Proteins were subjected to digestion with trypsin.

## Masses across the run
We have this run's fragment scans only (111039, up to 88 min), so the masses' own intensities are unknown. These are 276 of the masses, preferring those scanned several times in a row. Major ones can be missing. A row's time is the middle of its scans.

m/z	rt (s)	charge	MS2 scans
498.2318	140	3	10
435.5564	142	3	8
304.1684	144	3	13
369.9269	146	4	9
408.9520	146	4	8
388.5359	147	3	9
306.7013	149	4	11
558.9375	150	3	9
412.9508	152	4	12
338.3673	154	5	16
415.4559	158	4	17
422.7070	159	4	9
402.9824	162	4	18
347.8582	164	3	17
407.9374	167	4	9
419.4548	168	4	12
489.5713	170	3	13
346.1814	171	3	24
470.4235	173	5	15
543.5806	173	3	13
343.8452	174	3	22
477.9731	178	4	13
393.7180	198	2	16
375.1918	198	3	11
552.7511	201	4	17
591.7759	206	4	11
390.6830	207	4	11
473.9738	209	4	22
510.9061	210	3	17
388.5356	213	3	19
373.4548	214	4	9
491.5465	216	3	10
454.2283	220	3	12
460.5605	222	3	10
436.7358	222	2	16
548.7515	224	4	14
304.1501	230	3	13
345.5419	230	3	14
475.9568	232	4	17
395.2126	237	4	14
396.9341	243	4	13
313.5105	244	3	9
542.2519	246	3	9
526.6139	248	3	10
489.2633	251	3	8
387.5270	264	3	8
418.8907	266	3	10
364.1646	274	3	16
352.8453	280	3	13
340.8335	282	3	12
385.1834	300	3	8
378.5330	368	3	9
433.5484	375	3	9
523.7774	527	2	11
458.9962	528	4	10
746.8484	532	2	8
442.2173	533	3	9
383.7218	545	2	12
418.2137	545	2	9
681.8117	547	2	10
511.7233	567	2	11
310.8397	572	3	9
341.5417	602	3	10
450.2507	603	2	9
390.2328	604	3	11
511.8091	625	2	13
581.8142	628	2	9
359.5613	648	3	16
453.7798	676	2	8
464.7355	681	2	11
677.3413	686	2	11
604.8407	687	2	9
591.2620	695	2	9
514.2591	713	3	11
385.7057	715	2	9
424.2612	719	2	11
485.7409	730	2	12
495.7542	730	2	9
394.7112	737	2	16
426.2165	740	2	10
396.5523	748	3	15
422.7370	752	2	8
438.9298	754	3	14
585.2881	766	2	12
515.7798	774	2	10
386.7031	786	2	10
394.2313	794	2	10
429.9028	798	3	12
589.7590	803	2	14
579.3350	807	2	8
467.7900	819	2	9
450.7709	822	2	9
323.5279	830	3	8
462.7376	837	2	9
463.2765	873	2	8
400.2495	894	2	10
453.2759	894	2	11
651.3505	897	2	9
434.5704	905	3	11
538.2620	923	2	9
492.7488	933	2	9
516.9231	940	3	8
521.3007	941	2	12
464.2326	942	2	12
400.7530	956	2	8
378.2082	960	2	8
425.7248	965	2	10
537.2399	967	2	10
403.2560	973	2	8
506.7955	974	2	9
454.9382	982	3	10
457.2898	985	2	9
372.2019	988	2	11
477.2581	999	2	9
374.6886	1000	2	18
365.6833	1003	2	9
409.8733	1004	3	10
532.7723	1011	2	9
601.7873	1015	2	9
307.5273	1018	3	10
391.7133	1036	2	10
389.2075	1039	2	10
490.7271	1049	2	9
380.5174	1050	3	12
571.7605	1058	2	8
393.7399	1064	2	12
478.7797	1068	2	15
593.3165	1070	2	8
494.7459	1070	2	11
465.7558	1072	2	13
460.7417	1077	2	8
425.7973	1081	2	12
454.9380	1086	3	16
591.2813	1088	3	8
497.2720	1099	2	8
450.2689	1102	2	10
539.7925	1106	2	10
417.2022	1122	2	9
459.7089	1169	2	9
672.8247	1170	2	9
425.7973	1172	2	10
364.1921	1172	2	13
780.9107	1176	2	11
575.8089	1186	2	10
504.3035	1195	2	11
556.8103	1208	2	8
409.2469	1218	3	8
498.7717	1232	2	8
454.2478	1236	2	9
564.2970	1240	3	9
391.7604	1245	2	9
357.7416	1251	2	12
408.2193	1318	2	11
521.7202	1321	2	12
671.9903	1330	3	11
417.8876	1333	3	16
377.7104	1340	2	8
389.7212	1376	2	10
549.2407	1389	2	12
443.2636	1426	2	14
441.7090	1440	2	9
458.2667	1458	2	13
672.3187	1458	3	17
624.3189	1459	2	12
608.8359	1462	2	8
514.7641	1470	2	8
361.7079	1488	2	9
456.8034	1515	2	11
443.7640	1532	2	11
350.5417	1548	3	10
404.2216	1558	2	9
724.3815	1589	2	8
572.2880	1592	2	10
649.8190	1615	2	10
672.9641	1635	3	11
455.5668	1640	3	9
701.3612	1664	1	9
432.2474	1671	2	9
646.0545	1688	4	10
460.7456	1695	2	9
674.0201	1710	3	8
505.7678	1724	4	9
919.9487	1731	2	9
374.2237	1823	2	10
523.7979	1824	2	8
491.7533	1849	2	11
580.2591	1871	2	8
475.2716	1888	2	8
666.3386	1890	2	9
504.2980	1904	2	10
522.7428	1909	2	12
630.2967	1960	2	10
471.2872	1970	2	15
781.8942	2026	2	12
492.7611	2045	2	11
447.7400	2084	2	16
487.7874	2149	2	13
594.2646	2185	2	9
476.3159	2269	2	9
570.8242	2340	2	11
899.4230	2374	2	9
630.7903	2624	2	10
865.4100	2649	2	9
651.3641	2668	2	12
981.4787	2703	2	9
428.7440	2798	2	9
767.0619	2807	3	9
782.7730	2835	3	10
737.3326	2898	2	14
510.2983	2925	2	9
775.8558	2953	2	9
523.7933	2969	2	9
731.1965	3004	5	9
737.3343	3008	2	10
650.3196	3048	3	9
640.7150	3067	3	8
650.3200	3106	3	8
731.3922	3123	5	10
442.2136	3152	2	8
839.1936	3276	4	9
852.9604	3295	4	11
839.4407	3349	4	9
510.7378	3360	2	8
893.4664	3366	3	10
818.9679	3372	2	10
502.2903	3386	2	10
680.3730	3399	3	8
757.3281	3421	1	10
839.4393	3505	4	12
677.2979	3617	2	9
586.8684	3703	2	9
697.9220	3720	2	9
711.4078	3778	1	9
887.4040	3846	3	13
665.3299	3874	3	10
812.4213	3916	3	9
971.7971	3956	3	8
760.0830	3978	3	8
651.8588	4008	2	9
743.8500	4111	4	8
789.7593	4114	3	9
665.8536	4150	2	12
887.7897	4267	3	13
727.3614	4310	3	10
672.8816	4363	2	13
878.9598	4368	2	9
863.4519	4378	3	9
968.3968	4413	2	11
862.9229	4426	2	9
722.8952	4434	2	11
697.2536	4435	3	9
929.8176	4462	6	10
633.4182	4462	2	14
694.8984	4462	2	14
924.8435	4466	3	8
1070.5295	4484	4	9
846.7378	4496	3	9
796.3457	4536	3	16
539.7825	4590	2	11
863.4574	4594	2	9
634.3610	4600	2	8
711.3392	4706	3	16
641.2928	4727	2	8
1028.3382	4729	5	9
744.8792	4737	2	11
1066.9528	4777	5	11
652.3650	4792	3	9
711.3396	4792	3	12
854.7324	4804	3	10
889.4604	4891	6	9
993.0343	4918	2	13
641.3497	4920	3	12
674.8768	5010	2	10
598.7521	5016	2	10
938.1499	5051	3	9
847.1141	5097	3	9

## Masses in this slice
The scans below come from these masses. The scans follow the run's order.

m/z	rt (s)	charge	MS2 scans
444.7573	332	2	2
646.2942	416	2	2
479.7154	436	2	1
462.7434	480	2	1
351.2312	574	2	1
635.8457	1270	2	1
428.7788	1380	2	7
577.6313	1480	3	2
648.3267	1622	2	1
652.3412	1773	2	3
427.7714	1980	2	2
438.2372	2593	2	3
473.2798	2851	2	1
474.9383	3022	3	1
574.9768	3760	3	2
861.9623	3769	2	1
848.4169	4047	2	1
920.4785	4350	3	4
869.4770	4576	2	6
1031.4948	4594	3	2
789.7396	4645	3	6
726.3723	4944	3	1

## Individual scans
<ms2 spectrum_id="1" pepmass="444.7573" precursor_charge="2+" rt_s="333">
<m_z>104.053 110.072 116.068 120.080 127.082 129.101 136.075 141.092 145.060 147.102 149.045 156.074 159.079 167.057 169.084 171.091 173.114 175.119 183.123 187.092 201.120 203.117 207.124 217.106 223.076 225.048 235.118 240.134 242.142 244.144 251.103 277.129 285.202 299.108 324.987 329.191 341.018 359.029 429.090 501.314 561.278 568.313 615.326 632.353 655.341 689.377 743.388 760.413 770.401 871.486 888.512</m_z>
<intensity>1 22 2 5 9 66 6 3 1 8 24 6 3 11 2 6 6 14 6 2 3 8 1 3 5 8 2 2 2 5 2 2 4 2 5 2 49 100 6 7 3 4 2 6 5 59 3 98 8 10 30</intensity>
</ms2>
Ion assignments: 760.413 (y7), 689.377 (y6), 888.512 (precursor), 175.119 (y1), 501.314 (y4), 632.353 (y5), 743.388 (y7-NH3), 240.134 (b3-NH3), 615.326 (b6), 104.053 (imm. M)
Hits:
1. KAGMNIVR (prob. 99%)

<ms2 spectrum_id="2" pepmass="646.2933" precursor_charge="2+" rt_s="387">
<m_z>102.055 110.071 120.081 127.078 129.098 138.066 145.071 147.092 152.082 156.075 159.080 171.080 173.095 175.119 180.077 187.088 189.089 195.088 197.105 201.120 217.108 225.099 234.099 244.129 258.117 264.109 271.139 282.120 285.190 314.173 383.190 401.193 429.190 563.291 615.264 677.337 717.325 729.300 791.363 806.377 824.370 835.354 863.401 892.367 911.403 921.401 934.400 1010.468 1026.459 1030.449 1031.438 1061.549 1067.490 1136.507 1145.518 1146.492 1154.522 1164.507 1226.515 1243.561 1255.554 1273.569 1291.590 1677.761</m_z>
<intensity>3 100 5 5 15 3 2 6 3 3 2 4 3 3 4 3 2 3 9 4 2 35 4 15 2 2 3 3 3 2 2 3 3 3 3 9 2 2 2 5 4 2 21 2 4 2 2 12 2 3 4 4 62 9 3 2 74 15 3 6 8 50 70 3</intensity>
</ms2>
Ion assignments: 110.071 (imm. H), 1154.522 (y10), 1291.590 (precursor), 1067.490 (y9), 225.099 (b2), 863.401 (y7), 244.129 (y2), 1010.468 (y8), 677.337 (y5), 197.105 (a2), 1136.507 (y10-H2O), 120.081 (imm. F), 806.377 (y6), 1031.438 (b9-NH3), 401.193 (a4), 563.291 (y4), 429.190 (b4), 1145.518 (b10), 282.120 (b3), 102.055 (imm. E), 1030.449 (b9-H2O), 729.300 (b7), 264.109 (b3-H2O), 892.367 (b8)
Hits:
1. HSGFGENYRPQ (prob. 99%)

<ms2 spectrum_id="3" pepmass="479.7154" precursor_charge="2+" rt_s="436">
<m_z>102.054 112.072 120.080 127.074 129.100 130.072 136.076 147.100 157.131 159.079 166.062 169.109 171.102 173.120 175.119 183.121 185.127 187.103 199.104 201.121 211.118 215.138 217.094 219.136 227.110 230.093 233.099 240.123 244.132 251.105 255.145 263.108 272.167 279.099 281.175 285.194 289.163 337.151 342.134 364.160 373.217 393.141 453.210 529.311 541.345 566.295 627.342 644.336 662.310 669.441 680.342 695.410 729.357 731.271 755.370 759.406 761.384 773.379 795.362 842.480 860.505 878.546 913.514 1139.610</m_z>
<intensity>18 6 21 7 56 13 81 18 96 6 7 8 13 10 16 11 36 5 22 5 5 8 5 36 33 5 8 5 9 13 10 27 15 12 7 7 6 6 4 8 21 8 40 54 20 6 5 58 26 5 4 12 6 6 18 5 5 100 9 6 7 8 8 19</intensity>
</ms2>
Ion assignments: 136.076 (imm. Y), 453.210 (y4), 102.054 (imm. E), 251.105 (a2), 279.099 (b2), 795.362 (y7), 393.141 (b3), 566.295 (y5), 680.342 (y6)
Hits:
1. YDNIPEHA (prob. 90%)

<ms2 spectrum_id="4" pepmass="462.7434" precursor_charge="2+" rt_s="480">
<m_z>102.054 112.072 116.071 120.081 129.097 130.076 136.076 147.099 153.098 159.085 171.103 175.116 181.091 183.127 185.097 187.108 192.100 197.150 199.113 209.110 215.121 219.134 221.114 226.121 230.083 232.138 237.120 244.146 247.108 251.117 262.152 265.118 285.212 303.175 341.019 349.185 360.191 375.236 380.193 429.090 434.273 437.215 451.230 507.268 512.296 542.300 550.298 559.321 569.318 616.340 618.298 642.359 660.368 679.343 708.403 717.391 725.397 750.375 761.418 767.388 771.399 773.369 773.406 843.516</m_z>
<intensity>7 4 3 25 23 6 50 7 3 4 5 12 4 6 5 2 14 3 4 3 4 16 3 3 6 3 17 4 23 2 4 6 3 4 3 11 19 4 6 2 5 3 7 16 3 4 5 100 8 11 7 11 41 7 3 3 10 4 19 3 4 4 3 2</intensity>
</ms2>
Ion assignments: 559.321 (y5), 136.076 (imm. Y), 660.368 (y6), 247.108 (b2-H2O), 761.418 (y7), 237.120 (a2), 175.116 (y1), 349.185 (y3), 642.359 (y6-H2O), 265.118 (b2), 262.152 (y2), 750.375 (b7), 542.300 (y5-NH3)
Hits:
1. YTTPLSSR (prob. 99%)

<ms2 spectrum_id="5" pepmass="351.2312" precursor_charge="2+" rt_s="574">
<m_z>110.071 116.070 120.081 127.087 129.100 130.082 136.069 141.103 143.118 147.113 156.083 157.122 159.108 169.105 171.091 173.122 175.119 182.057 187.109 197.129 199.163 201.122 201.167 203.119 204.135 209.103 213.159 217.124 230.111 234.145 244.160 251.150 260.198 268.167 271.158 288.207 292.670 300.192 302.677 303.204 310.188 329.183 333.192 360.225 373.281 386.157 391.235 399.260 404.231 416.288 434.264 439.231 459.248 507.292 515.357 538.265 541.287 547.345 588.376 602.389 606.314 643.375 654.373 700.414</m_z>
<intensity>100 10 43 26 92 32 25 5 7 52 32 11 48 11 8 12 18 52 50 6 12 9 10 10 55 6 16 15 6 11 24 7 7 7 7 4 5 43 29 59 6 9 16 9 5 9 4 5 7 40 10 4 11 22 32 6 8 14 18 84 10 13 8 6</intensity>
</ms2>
Ion assignments: 602.389 (y6), 303.204 (y3), 204.135 (y2), 147.113 (y1), 187.109 (b2), 300.192 (internal SVL), 416.288 (y4), 515.357 (y5), 268.167 (b3-H2O), 399.260 (b4)
Hits:
1. VSVLVGK (prob. 99%)

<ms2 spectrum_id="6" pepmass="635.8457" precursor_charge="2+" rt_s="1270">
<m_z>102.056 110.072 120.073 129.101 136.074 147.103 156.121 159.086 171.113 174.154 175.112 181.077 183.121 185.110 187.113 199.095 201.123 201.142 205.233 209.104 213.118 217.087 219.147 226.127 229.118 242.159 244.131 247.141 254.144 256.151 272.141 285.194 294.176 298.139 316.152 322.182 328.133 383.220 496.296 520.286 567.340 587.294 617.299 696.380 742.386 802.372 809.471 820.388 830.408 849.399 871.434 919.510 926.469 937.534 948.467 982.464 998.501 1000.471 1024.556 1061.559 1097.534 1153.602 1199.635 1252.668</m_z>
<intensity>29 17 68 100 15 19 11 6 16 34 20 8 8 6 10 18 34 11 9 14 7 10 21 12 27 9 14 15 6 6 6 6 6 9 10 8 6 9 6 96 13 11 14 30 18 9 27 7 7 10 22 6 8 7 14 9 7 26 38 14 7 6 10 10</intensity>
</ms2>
Ion assignments: 1024.556 (y9), 696.380 (y6), 102.056 (imm. E), 809.471 (y7), 219.147 (a2), 110.072 (imm. H), 247.141 (b2), 567.340 (y5), 383.220 (y3), 937.534 (y8), 1153.602 (y10-H2O), 496.296 (y4), 919.510 (y8-H2O)
Hits:
1. VFSQLEAIHAR (prob. 99%)

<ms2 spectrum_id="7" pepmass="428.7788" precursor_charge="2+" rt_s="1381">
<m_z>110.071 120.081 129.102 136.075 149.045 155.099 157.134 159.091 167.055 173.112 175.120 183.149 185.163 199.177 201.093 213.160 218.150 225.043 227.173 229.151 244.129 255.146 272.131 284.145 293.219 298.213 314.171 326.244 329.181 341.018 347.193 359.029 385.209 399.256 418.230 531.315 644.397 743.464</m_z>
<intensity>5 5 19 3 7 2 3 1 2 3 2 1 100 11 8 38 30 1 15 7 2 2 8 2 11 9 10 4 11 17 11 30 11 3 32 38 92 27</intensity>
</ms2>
Ion assignments: 185.163 (a2), 644.397 (y6), 531.315 (y5), 213.160 (b2), 418.230 (y4), 218.150 (y2), 743.464 (y7), 129.102 (y1-H2O), 227.173 (internal IL), 329.181 (y3-H2O), 385.209 (internal LAEA), 347.193 (y3), 314.171 (internal LAE), 298.213 (internal ILA), 326.244 (b3)
Hits:
1. IVILAEAK (prob. 99%)

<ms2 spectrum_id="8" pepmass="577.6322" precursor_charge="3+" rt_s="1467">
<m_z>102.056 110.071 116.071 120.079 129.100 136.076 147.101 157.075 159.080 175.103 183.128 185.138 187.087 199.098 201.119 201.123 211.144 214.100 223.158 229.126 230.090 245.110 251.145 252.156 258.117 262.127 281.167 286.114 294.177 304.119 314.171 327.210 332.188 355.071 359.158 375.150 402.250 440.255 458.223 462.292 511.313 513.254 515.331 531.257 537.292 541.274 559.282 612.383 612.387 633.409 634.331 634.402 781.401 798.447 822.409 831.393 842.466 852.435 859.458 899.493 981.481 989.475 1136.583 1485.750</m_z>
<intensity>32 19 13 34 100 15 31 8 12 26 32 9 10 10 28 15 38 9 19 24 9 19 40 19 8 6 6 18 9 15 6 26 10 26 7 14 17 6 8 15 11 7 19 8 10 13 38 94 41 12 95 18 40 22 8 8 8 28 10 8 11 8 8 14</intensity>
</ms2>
Ion assignments: 612.383 (y5), 102.056 (imm. E), 798.447 (y7), 515.331 (y4), 402.250 (y3), 201.123 (a2), 831.393 (b7), 899.493 (y8)
Hits:
1. VEMKDDLTGEPLVQR picked at isotope +1 (prob. 90%)

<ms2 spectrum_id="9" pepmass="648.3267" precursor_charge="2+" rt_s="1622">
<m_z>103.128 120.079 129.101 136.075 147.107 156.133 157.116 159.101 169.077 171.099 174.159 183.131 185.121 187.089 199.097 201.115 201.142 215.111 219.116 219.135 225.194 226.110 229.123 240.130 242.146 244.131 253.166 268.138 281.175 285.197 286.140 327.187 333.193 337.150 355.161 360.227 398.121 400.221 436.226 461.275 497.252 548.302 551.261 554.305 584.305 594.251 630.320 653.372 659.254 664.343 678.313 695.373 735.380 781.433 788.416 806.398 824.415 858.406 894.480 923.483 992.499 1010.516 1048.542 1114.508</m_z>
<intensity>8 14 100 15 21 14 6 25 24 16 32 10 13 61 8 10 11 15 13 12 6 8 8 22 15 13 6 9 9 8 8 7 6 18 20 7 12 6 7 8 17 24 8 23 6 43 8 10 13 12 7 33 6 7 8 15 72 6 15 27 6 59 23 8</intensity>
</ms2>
Ion assignments: 129.101 (y1-H2O), 824.415 (y7), 1010.516 (y9), 695.373 (y6), 923.483 (y8), 548.302 (y5), 355.161 (b4-H2O), 497.252 (y9-NH3++), 806.398 (y7-H2O), 120.079 (imm. F), 244.131 (internal GVS), 286.140 (b3), 461.275 (y4), 360.227 (y3), 992.499 (y9-H2O)
Hits:
1. EGVSVEFSTNVK (prob. 99%)

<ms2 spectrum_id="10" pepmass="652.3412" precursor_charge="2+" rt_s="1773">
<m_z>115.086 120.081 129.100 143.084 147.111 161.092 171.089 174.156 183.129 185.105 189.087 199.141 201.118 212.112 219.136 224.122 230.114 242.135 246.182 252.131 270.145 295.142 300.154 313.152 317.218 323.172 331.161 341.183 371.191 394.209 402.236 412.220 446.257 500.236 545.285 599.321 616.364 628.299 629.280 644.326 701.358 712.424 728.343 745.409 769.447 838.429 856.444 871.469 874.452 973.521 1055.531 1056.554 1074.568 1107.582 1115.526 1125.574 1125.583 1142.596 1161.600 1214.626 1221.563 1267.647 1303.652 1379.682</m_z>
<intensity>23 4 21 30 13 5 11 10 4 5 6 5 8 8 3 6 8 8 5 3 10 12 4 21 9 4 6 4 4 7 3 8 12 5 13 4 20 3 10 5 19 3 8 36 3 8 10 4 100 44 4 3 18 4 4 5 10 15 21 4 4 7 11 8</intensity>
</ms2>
Ion assignments: 874.452 (y8), 973.521 (y9), 745.409 (y7), 143.084 (b2), 115.086 (a2), 313.152 (b4-H2O), 1161.600 (y11), 616.364 (y6), 1074.568 (y10), 147.111 (y1), 446.257 (y4), 856.444 (y8-H2O), 317.218 (y3), 230.114 (b3), 412.220 (b5-H2O), 331.161 (b4), 189.087 (internal ST), 161.092 (internal ST-CO), 246.182 (y2), 300.154 (internal EAV), 1214.626 (y12-H2O), 371.191 (internal AVEA), 1056.554 (y10-H2O)
Hits:
1. AASTVEEAVEAVK (prob. 99%)

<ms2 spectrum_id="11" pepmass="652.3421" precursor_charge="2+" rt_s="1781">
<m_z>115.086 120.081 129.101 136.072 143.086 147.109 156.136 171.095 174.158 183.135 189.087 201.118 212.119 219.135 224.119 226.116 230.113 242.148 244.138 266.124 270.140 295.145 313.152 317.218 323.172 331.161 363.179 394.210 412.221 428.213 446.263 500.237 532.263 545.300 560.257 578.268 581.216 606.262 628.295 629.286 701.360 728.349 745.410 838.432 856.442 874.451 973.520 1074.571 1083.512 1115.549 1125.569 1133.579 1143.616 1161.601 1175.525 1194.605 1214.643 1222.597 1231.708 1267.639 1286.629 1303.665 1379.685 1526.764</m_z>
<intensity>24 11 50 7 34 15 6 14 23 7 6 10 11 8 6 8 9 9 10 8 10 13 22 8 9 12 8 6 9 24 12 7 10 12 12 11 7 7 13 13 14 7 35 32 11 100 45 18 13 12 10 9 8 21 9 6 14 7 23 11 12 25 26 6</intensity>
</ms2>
Same precursor as scan 10 and at about the same time. Recurring here: scan 10's b4, y3, y4, y7, y8, y9, y10 and y11.
Ion assignments: 874.451 (y8), 129.101 (y1-H2O), 973.520 (y9), 745.410 (y7), 1303.665 (precursor), 115.086 (a2), 313.152 (b4-H2O), 1161.601 (y11), 1074.571 (y10), 331.161 (b4), 446.263 (y4), 856.442 (y8-H2O), 412.221 (b5-H2O), 230.113 (b3), 317.218 (y3)
Hits:
1. AASTVEEAVEAVK (prob. 80%)
2. AASTVDEALEAVK (prob. 15%)

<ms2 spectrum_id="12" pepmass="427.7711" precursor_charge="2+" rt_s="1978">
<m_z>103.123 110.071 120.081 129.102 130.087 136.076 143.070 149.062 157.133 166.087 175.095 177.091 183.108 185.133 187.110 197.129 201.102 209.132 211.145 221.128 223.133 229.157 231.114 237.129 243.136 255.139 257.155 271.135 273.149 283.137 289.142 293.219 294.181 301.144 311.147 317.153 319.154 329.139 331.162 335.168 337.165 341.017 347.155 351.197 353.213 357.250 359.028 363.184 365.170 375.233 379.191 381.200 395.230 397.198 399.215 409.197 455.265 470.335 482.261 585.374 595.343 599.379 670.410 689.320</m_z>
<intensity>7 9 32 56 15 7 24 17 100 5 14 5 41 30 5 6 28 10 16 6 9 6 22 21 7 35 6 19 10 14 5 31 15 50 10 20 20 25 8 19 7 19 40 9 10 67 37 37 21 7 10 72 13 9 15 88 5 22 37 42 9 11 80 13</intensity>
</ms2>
Ion assignments: 157.133 (a2), 670.410 (y6), 357.250 (y3), 129.102 (y1-H2O), 470.335 (y4), 130.087 (y1-NH3), 599.379 (y5), 595.343 (b6)
Hits:
1. ALAELPLK (prob. 98%)

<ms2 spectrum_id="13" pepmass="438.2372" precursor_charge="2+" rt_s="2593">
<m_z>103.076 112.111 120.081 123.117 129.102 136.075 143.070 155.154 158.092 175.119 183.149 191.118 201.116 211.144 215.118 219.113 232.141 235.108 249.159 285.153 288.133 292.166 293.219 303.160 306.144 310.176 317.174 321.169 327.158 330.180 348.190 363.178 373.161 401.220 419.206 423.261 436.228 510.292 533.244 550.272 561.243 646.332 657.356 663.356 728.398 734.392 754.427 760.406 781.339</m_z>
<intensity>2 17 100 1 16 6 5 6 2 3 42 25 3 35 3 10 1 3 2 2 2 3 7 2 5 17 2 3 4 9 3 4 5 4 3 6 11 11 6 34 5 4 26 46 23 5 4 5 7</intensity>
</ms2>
Ion assignments: 120.081 (imm. F), 657.356 (y5), 191.118 (a2), 728.398 (y6), 310.176 (y2), 129.102 (y1-H2O), 510.292 (y4), 219.113 (b2), 330.180 (internal FSL-H2O), 423.261 (y3), 136.075 (imm. Y), 306.144 (internal AFS), 348.190 (internal FSL), 292.166 (y2-H2O), 235.108 (internal FS), 288.133 (internal AFS-H2O)
Hits:
1. FAFSLYK (prob. 99%)

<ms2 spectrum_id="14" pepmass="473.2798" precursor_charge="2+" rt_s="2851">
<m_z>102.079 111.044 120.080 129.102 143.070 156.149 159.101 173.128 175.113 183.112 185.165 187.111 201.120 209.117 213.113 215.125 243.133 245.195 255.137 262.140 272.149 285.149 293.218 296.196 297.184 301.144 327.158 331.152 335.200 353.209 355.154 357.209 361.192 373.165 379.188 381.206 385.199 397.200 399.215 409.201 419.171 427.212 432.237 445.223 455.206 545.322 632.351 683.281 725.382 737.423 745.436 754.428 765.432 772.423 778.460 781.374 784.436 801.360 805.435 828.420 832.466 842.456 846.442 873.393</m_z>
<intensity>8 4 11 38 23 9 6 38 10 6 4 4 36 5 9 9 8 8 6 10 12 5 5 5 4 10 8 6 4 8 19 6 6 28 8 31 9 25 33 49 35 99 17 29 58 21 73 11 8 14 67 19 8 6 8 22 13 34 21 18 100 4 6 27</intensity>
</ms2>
Ion assignments: 832.466 (y7), 632.351 (y5), 745.436 (y6), 173.128 (a2), 201.120 (b2), 545.322 (y4), 432.237 (y3), 183.112 (b2-H2O), 361.192 (y2), 296.196 (b3-H2O)
Hits:
1. ISLSIAWR (prob. 99%)

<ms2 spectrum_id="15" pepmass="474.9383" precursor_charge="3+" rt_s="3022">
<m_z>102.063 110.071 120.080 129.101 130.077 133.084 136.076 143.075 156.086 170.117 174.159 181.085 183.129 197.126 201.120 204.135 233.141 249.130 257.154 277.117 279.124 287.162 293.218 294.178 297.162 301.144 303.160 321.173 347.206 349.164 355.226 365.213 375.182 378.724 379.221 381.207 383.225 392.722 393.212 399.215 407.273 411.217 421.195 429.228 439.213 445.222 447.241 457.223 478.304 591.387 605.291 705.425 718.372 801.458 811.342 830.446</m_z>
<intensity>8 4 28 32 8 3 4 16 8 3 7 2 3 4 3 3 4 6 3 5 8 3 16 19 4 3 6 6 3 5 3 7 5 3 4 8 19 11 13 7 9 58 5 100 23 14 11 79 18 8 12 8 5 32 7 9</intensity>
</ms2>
Ion assignments: 129.101 (y1-H2O), 120.080 (imm. F), 294.178 (y2), 478.304 (y4), 605.291 (b5), 705.425 (y6), 591.387 (y5), 718.372 (b6), 204.135 (y3++), 347.206 (b3)
Hits:
1. AKFEELNLALFK (prob. 99%)

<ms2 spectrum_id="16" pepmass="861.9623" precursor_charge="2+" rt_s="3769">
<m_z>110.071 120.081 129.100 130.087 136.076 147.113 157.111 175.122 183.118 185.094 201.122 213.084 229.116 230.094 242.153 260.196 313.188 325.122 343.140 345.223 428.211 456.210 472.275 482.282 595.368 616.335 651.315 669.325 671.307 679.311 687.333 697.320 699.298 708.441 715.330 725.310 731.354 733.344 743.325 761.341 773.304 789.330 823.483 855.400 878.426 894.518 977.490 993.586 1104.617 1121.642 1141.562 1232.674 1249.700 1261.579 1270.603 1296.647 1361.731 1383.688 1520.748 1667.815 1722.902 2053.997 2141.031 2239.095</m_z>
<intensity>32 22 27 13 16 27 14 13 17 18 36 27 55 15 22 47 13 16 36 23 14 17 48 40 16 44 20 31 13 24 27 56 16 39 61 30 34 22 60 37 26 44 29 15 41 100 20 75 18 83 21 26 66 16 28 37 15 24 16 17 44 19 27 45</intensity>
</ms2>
Ion assignments: 894.518 (y8), 1121.642 (y10), 993.586 (y9), 1249.700 (y11), 482.282 (y4), 708.441 (y6), 110.071 (imm. H), 823.483 (y7), 1232.674 (y11-NH3), 345.223 (y3), 1104.617 (y10-NH3), 456.210 (b5-H2O), 595.368 (y5), 175.122 (y1)
Hits:
1. DGTSLQQVADLIHGLR (prob. 99%)

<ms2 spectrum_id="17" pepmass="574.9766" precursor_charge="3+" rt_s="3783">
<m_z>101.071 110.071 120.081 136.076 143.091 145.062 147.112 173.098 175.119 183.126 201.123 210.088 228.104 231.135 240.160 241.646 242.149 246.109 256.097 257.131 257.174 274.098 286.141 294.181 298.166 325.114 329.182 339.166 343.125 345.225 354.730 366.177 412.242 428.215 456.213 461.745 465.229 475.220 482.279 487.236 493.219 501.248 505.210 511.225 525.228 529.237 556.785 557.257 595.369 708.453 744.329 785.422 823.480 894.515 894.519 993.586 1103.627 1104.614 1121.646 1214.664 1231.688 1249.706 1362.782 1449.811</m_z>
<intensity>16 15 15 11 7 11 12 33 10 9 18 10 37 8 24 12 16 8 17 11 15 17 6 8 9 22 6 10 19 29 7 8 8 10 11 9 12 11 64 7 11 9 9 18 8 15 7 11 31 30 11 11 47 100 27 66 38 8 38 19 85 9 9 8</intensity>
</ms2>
Same neutral mass as scan 16, at another charge and at about the same time. The peaks in common include scan 16's y4, y5, y6, y7, y8, y9, y10 and y11.
Ion assignments: 894.515 (y8), 1231.688 (y11-H2O), 993.586 (y9), 482.279 (y4), 823.480 (y7), 1121.646 (y10), 1103.627 (y10-H2O), 595.369 (y5), 708.453 (y6), 345.225 (y3), 343.125 (b4-H2O), 201.123 (internal SL), 101.071 (imm. Q), 242.149 (internal LQ), 110.071 (imm. H), 241.646 (y4++), 145.062 (a2), 456.213 (b5-H2O), 175.119 (y1), 1249.706 (y11), 1362.782 (y12), 246.109 (a3), 1104.614 (y10-NH3), 412.242 (y7++), 1449.811 (y13), 354.730 (y6++), 329.182 (internal SLQ), 286.141 (internal VAD)
Hits:
1. DGTSLQQVADLIHGLR (prob. 99%)

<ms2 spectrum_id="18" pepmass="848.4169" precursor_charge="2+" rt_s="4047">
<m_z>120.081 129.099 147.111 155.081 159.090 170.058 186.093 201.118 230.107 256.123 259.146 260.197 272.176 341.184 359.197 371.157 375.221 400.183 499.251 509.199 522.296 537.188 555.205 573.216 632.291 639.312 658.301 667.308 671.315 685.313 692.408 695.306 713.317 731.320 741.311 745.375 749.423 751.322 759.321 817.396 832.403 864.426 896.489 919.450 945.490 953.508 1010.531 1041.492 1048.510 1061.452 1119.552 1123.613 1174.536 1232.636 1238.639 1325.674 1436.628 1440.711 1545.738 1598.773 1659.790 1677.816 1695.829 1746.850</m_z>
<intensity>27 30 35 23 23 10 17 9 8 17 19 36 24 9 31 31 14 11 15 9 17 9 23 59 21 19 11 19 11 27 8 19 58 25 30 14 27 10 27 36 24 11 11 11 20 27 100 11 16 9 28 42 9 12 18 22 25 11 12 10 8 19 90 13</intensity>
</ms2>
Ion assignments: 1010.531 (y10), 1695.829 (precursor), 573.216 (b6), 1123.613 (y11), 260.197 (y2), 147.111 (y1), 371.157 (b4), 749.423 (y7), 953.508 (y9), 120.081 (imm. F), 1436.628 (b15), 555.205 (b6-H2O), 155.081 (b2), 1325.674 (y13), 1238.639 (y12), 522.296 (y4), 375.221 (y3), 896.489 (y8), 1440.711 (y14), 1598.773 (y16), 1174.536 (b13), 1061.452 (b12)
Hits:
1. PGTDSDIGGFGGLFDLK (prob. 99%)

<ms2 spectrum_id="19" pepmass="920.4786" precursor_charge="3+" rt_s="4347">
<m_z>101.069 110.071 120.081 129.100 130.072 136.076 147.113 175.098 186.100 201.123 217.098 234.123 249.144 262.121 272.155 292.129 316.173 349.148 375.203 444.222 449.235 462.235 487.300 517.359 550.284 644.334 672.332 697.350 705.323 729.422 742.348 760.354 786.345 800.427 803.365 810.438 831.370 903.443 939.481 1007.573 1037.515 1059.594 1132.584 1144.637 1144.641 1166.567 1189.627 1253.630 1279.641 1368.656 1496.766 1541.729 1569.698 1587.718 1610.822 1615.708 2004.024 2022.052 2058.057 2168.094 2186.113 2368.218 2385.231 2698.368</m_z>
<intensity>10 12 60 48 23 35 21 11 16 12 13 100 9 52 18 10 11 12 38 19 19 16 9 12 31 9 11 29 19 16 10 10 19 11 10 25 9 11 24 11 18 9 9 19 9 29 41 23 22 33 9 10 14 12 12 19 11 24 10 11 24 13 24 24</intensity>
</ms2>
Ion assignments: 234.123 (a2), 120.081 (imm. F), 262.121 (b2), 375.203 (b3), 136.076 (imm. Y), 1368.656 (y12), 550.284 (y5), 697.350 (y6), 810.438 (y7), 2022.052 (y18), 939.481 (y8), 2385.231 (y21), 1253.630 (y11), 147.113 (y1), 449.235 (y4), 444.222 (b4-H2O), 462.235 (b4), 2368.218 (y21-NH3), 201.123 (internal LS), 1610.822 (y14), 349.148 (internal YGQ), 2168.094 (y19-NH3), 2004.024 (y18-H2O), 1496.766 (y13)
Hits:
1. NFLSLYGQLLNKN(+0.98)SNIELFTTNSK (prob. 95%)

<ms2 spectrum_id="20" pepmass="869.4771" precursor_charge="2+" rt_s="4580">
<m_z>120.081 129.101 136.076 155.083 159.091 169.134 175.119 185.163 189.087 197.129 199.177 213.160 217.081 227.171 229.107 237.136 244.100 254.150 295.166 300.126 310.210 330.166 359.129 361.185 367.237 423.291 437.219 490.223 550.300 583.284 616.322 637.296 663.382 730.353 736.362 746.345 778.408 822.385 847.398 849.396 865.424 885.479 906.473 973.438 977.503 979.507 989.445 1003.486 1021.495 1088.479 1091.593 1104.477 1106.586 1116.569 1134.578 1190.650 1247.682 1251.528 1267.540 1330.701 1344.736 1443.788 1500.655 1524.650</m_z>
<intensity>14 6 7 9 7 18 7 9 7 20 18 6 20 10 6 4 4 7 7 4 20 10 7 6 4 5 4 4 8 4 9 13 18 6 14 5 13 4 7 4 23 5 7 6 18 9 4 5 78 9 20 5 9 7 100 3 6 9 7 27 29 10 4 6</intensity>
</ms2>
Ion assignments: 1134.578 (b10), 1021.495 (b9), 1330.701 (b12), 663.382 (b6), 778.408 (b7), 1443.788 (b13), 616.322 (b11++), 1106.586 (a10), 550.300 (b5), 136.076 (imm. Y), 295.166 (y2), 1116.569 (b10-H2O), 906.473 (b8), 1003.486 (b9-H2O), 437.219 (b4), 237.136 (b2)
Hits:
1. HVAELLDQDLPVLIY (prob. 99%)

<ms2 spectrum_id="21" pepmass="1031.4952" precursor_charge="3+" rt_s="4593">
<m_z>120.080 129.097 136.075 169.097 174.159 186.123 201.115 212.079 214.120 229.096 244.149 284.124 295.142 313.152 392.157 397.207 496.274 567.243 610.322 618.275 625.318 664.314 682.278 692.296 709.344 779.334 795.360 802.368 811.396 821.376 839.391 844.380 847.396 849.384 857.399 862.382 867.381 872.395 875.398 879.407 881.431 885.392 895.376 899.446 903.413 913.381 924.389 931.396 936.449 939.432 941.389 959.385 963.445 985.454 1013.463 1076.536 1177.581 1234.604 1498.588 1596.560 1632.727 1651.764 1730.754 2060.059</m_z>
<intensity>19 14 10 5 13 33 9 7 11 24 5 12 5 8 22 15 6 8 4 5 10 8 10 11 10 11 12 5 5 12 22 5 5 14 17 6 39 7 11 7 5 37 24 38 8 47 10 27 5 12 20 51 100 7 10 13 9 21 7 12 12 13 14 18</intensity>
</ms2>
Ion assignments: 963.445 (y9), 899.446 (y9-CH4SO), 229.096 (b2), 392.157 (b3), 1234.604 (y12), 120.080 (imm. F), 397.207 (internal PALD), 1076.536 (y10), 284.124 (y5++), 795.360 (y7), 875.398 (b8-H2O), 692.296 (b6-NH3), 779.334 (b7-NH3), 682.278 (y6), 136.075 (imm. Y), 709.344 (b6), 1177.581 (y11), 567.243 (y5), 313.152 (internal PSQ), 936.449 (y17++), 295.142 (internal PSQ-H2O), 618.275 (y6-CH4SO)
Hits:
1. NNYFGLSPSQITFFNQGTLPALDM(+15.99)SGEK (prob. 90%)

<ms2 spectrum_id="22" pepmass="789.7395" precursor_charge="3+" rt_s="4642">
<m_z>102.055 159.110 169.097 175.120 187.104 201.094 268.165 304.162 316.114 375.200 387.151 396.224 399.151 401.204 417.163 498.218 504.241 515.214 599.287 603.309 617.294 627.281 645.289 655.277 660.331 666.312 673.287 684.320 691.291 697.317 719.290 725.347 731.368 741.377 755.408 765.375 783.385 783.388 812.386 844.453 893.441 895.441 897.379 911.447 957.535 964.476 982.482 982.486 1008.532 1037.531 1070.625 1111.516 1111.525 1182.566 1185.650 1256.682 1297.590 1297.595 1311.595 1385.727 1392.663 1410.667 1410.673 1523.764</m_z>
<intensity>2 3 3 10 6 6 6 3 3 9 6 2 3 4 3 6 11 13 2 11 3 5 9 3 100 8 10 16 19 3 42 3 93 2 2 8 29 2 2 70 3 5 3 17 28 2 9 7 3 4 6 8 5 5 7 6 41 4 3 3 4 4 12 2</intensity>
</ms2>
Ion assignments: nothing assigned
Hits: unidentified

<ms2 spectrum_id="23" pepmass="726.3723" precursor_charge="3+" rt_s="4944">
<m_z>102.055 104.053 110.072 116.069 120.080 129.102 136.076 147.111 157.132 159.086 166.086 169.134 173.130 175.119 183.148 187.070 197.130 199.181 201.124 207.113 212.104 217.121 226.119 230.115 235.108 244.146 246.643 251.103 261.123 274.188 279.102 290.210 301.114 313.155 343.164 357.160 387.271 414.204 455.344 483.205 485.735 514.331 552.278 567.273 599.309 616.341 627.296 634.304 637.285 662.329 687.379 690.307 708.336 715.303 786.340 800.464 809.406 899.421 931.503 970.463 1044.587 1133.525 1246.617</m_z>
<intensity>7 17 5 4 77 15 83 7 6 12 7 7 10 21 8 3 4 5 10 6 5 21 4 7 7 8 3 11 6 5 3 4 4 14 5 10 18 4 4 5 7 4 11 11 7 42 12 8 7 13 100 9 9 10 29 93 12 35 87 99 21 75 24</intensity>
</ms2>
Ion assignments: 687.379 (y6), 970.463 (b9), 800.464 (y7), 931.503 (y8), 136.076 (imm. Y), 120.080 (imm. F), 1133.525 (b10), 616.341 (y5), 899.421 (b8), 786.340 (b7), 1246.617 (b11), 175.119 (y1), 1044.587 (y9), 387.271 (y3), 104.053 (imm. M), 567.273 (b10++), 715.303 (b6), 235.108 (b2), 102.055 (imm. E), 599.309 (y5-NH3), 485.735 (b9++), 207.113 (a2), 274.188 (y2), 343.164 (internal NDL), 110.072 (imm. H), 301.114 (internal AND)
Hits:
1. SFVDHEALAYLMLANDLVR (prob. 99%)

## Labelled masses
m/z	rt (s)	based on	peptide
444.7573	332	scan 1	KAGMNIVR
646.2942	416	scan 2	HSGFGENYRPQ
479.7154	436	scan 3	YDNIPEHA
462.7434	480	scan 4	YTTPLSSR
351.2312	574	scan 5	VSVLVGK
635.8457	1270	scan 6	VFSQLEAIHAR
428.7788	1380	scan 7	IVILAEAK
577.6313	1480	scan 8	VEMKDDLTGEPLVQR picked at isotope +1
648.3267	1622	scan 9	EGVSVEFSTNVK
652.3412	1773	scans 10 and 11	AASTVEEAVEAVK
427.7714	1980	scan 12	ALAELPLK
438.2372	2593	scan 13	FAFSLYK
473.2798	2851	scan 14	ISLSIAWR
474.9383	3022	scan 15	AKFEELNLALFK
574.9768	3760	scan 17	DGTSLQQVADLIHGLR
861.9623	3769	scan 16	DGTSLQQVADLIHGLR
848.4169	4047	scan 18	PGTDSDIGGFGGLFDLK
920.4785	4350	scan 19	NFLSLYGQLLNKN(+0.98)SNIELFTTNSK
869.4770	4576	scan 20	HVAELLDQDLPVLIY
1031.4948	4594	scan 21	NNYFGLSPSQITFFNQGTLPALDM(+15.99)SGEK
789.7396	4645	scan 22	unassigned
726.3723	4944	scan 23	SFVDHEALAYLMLANDLVR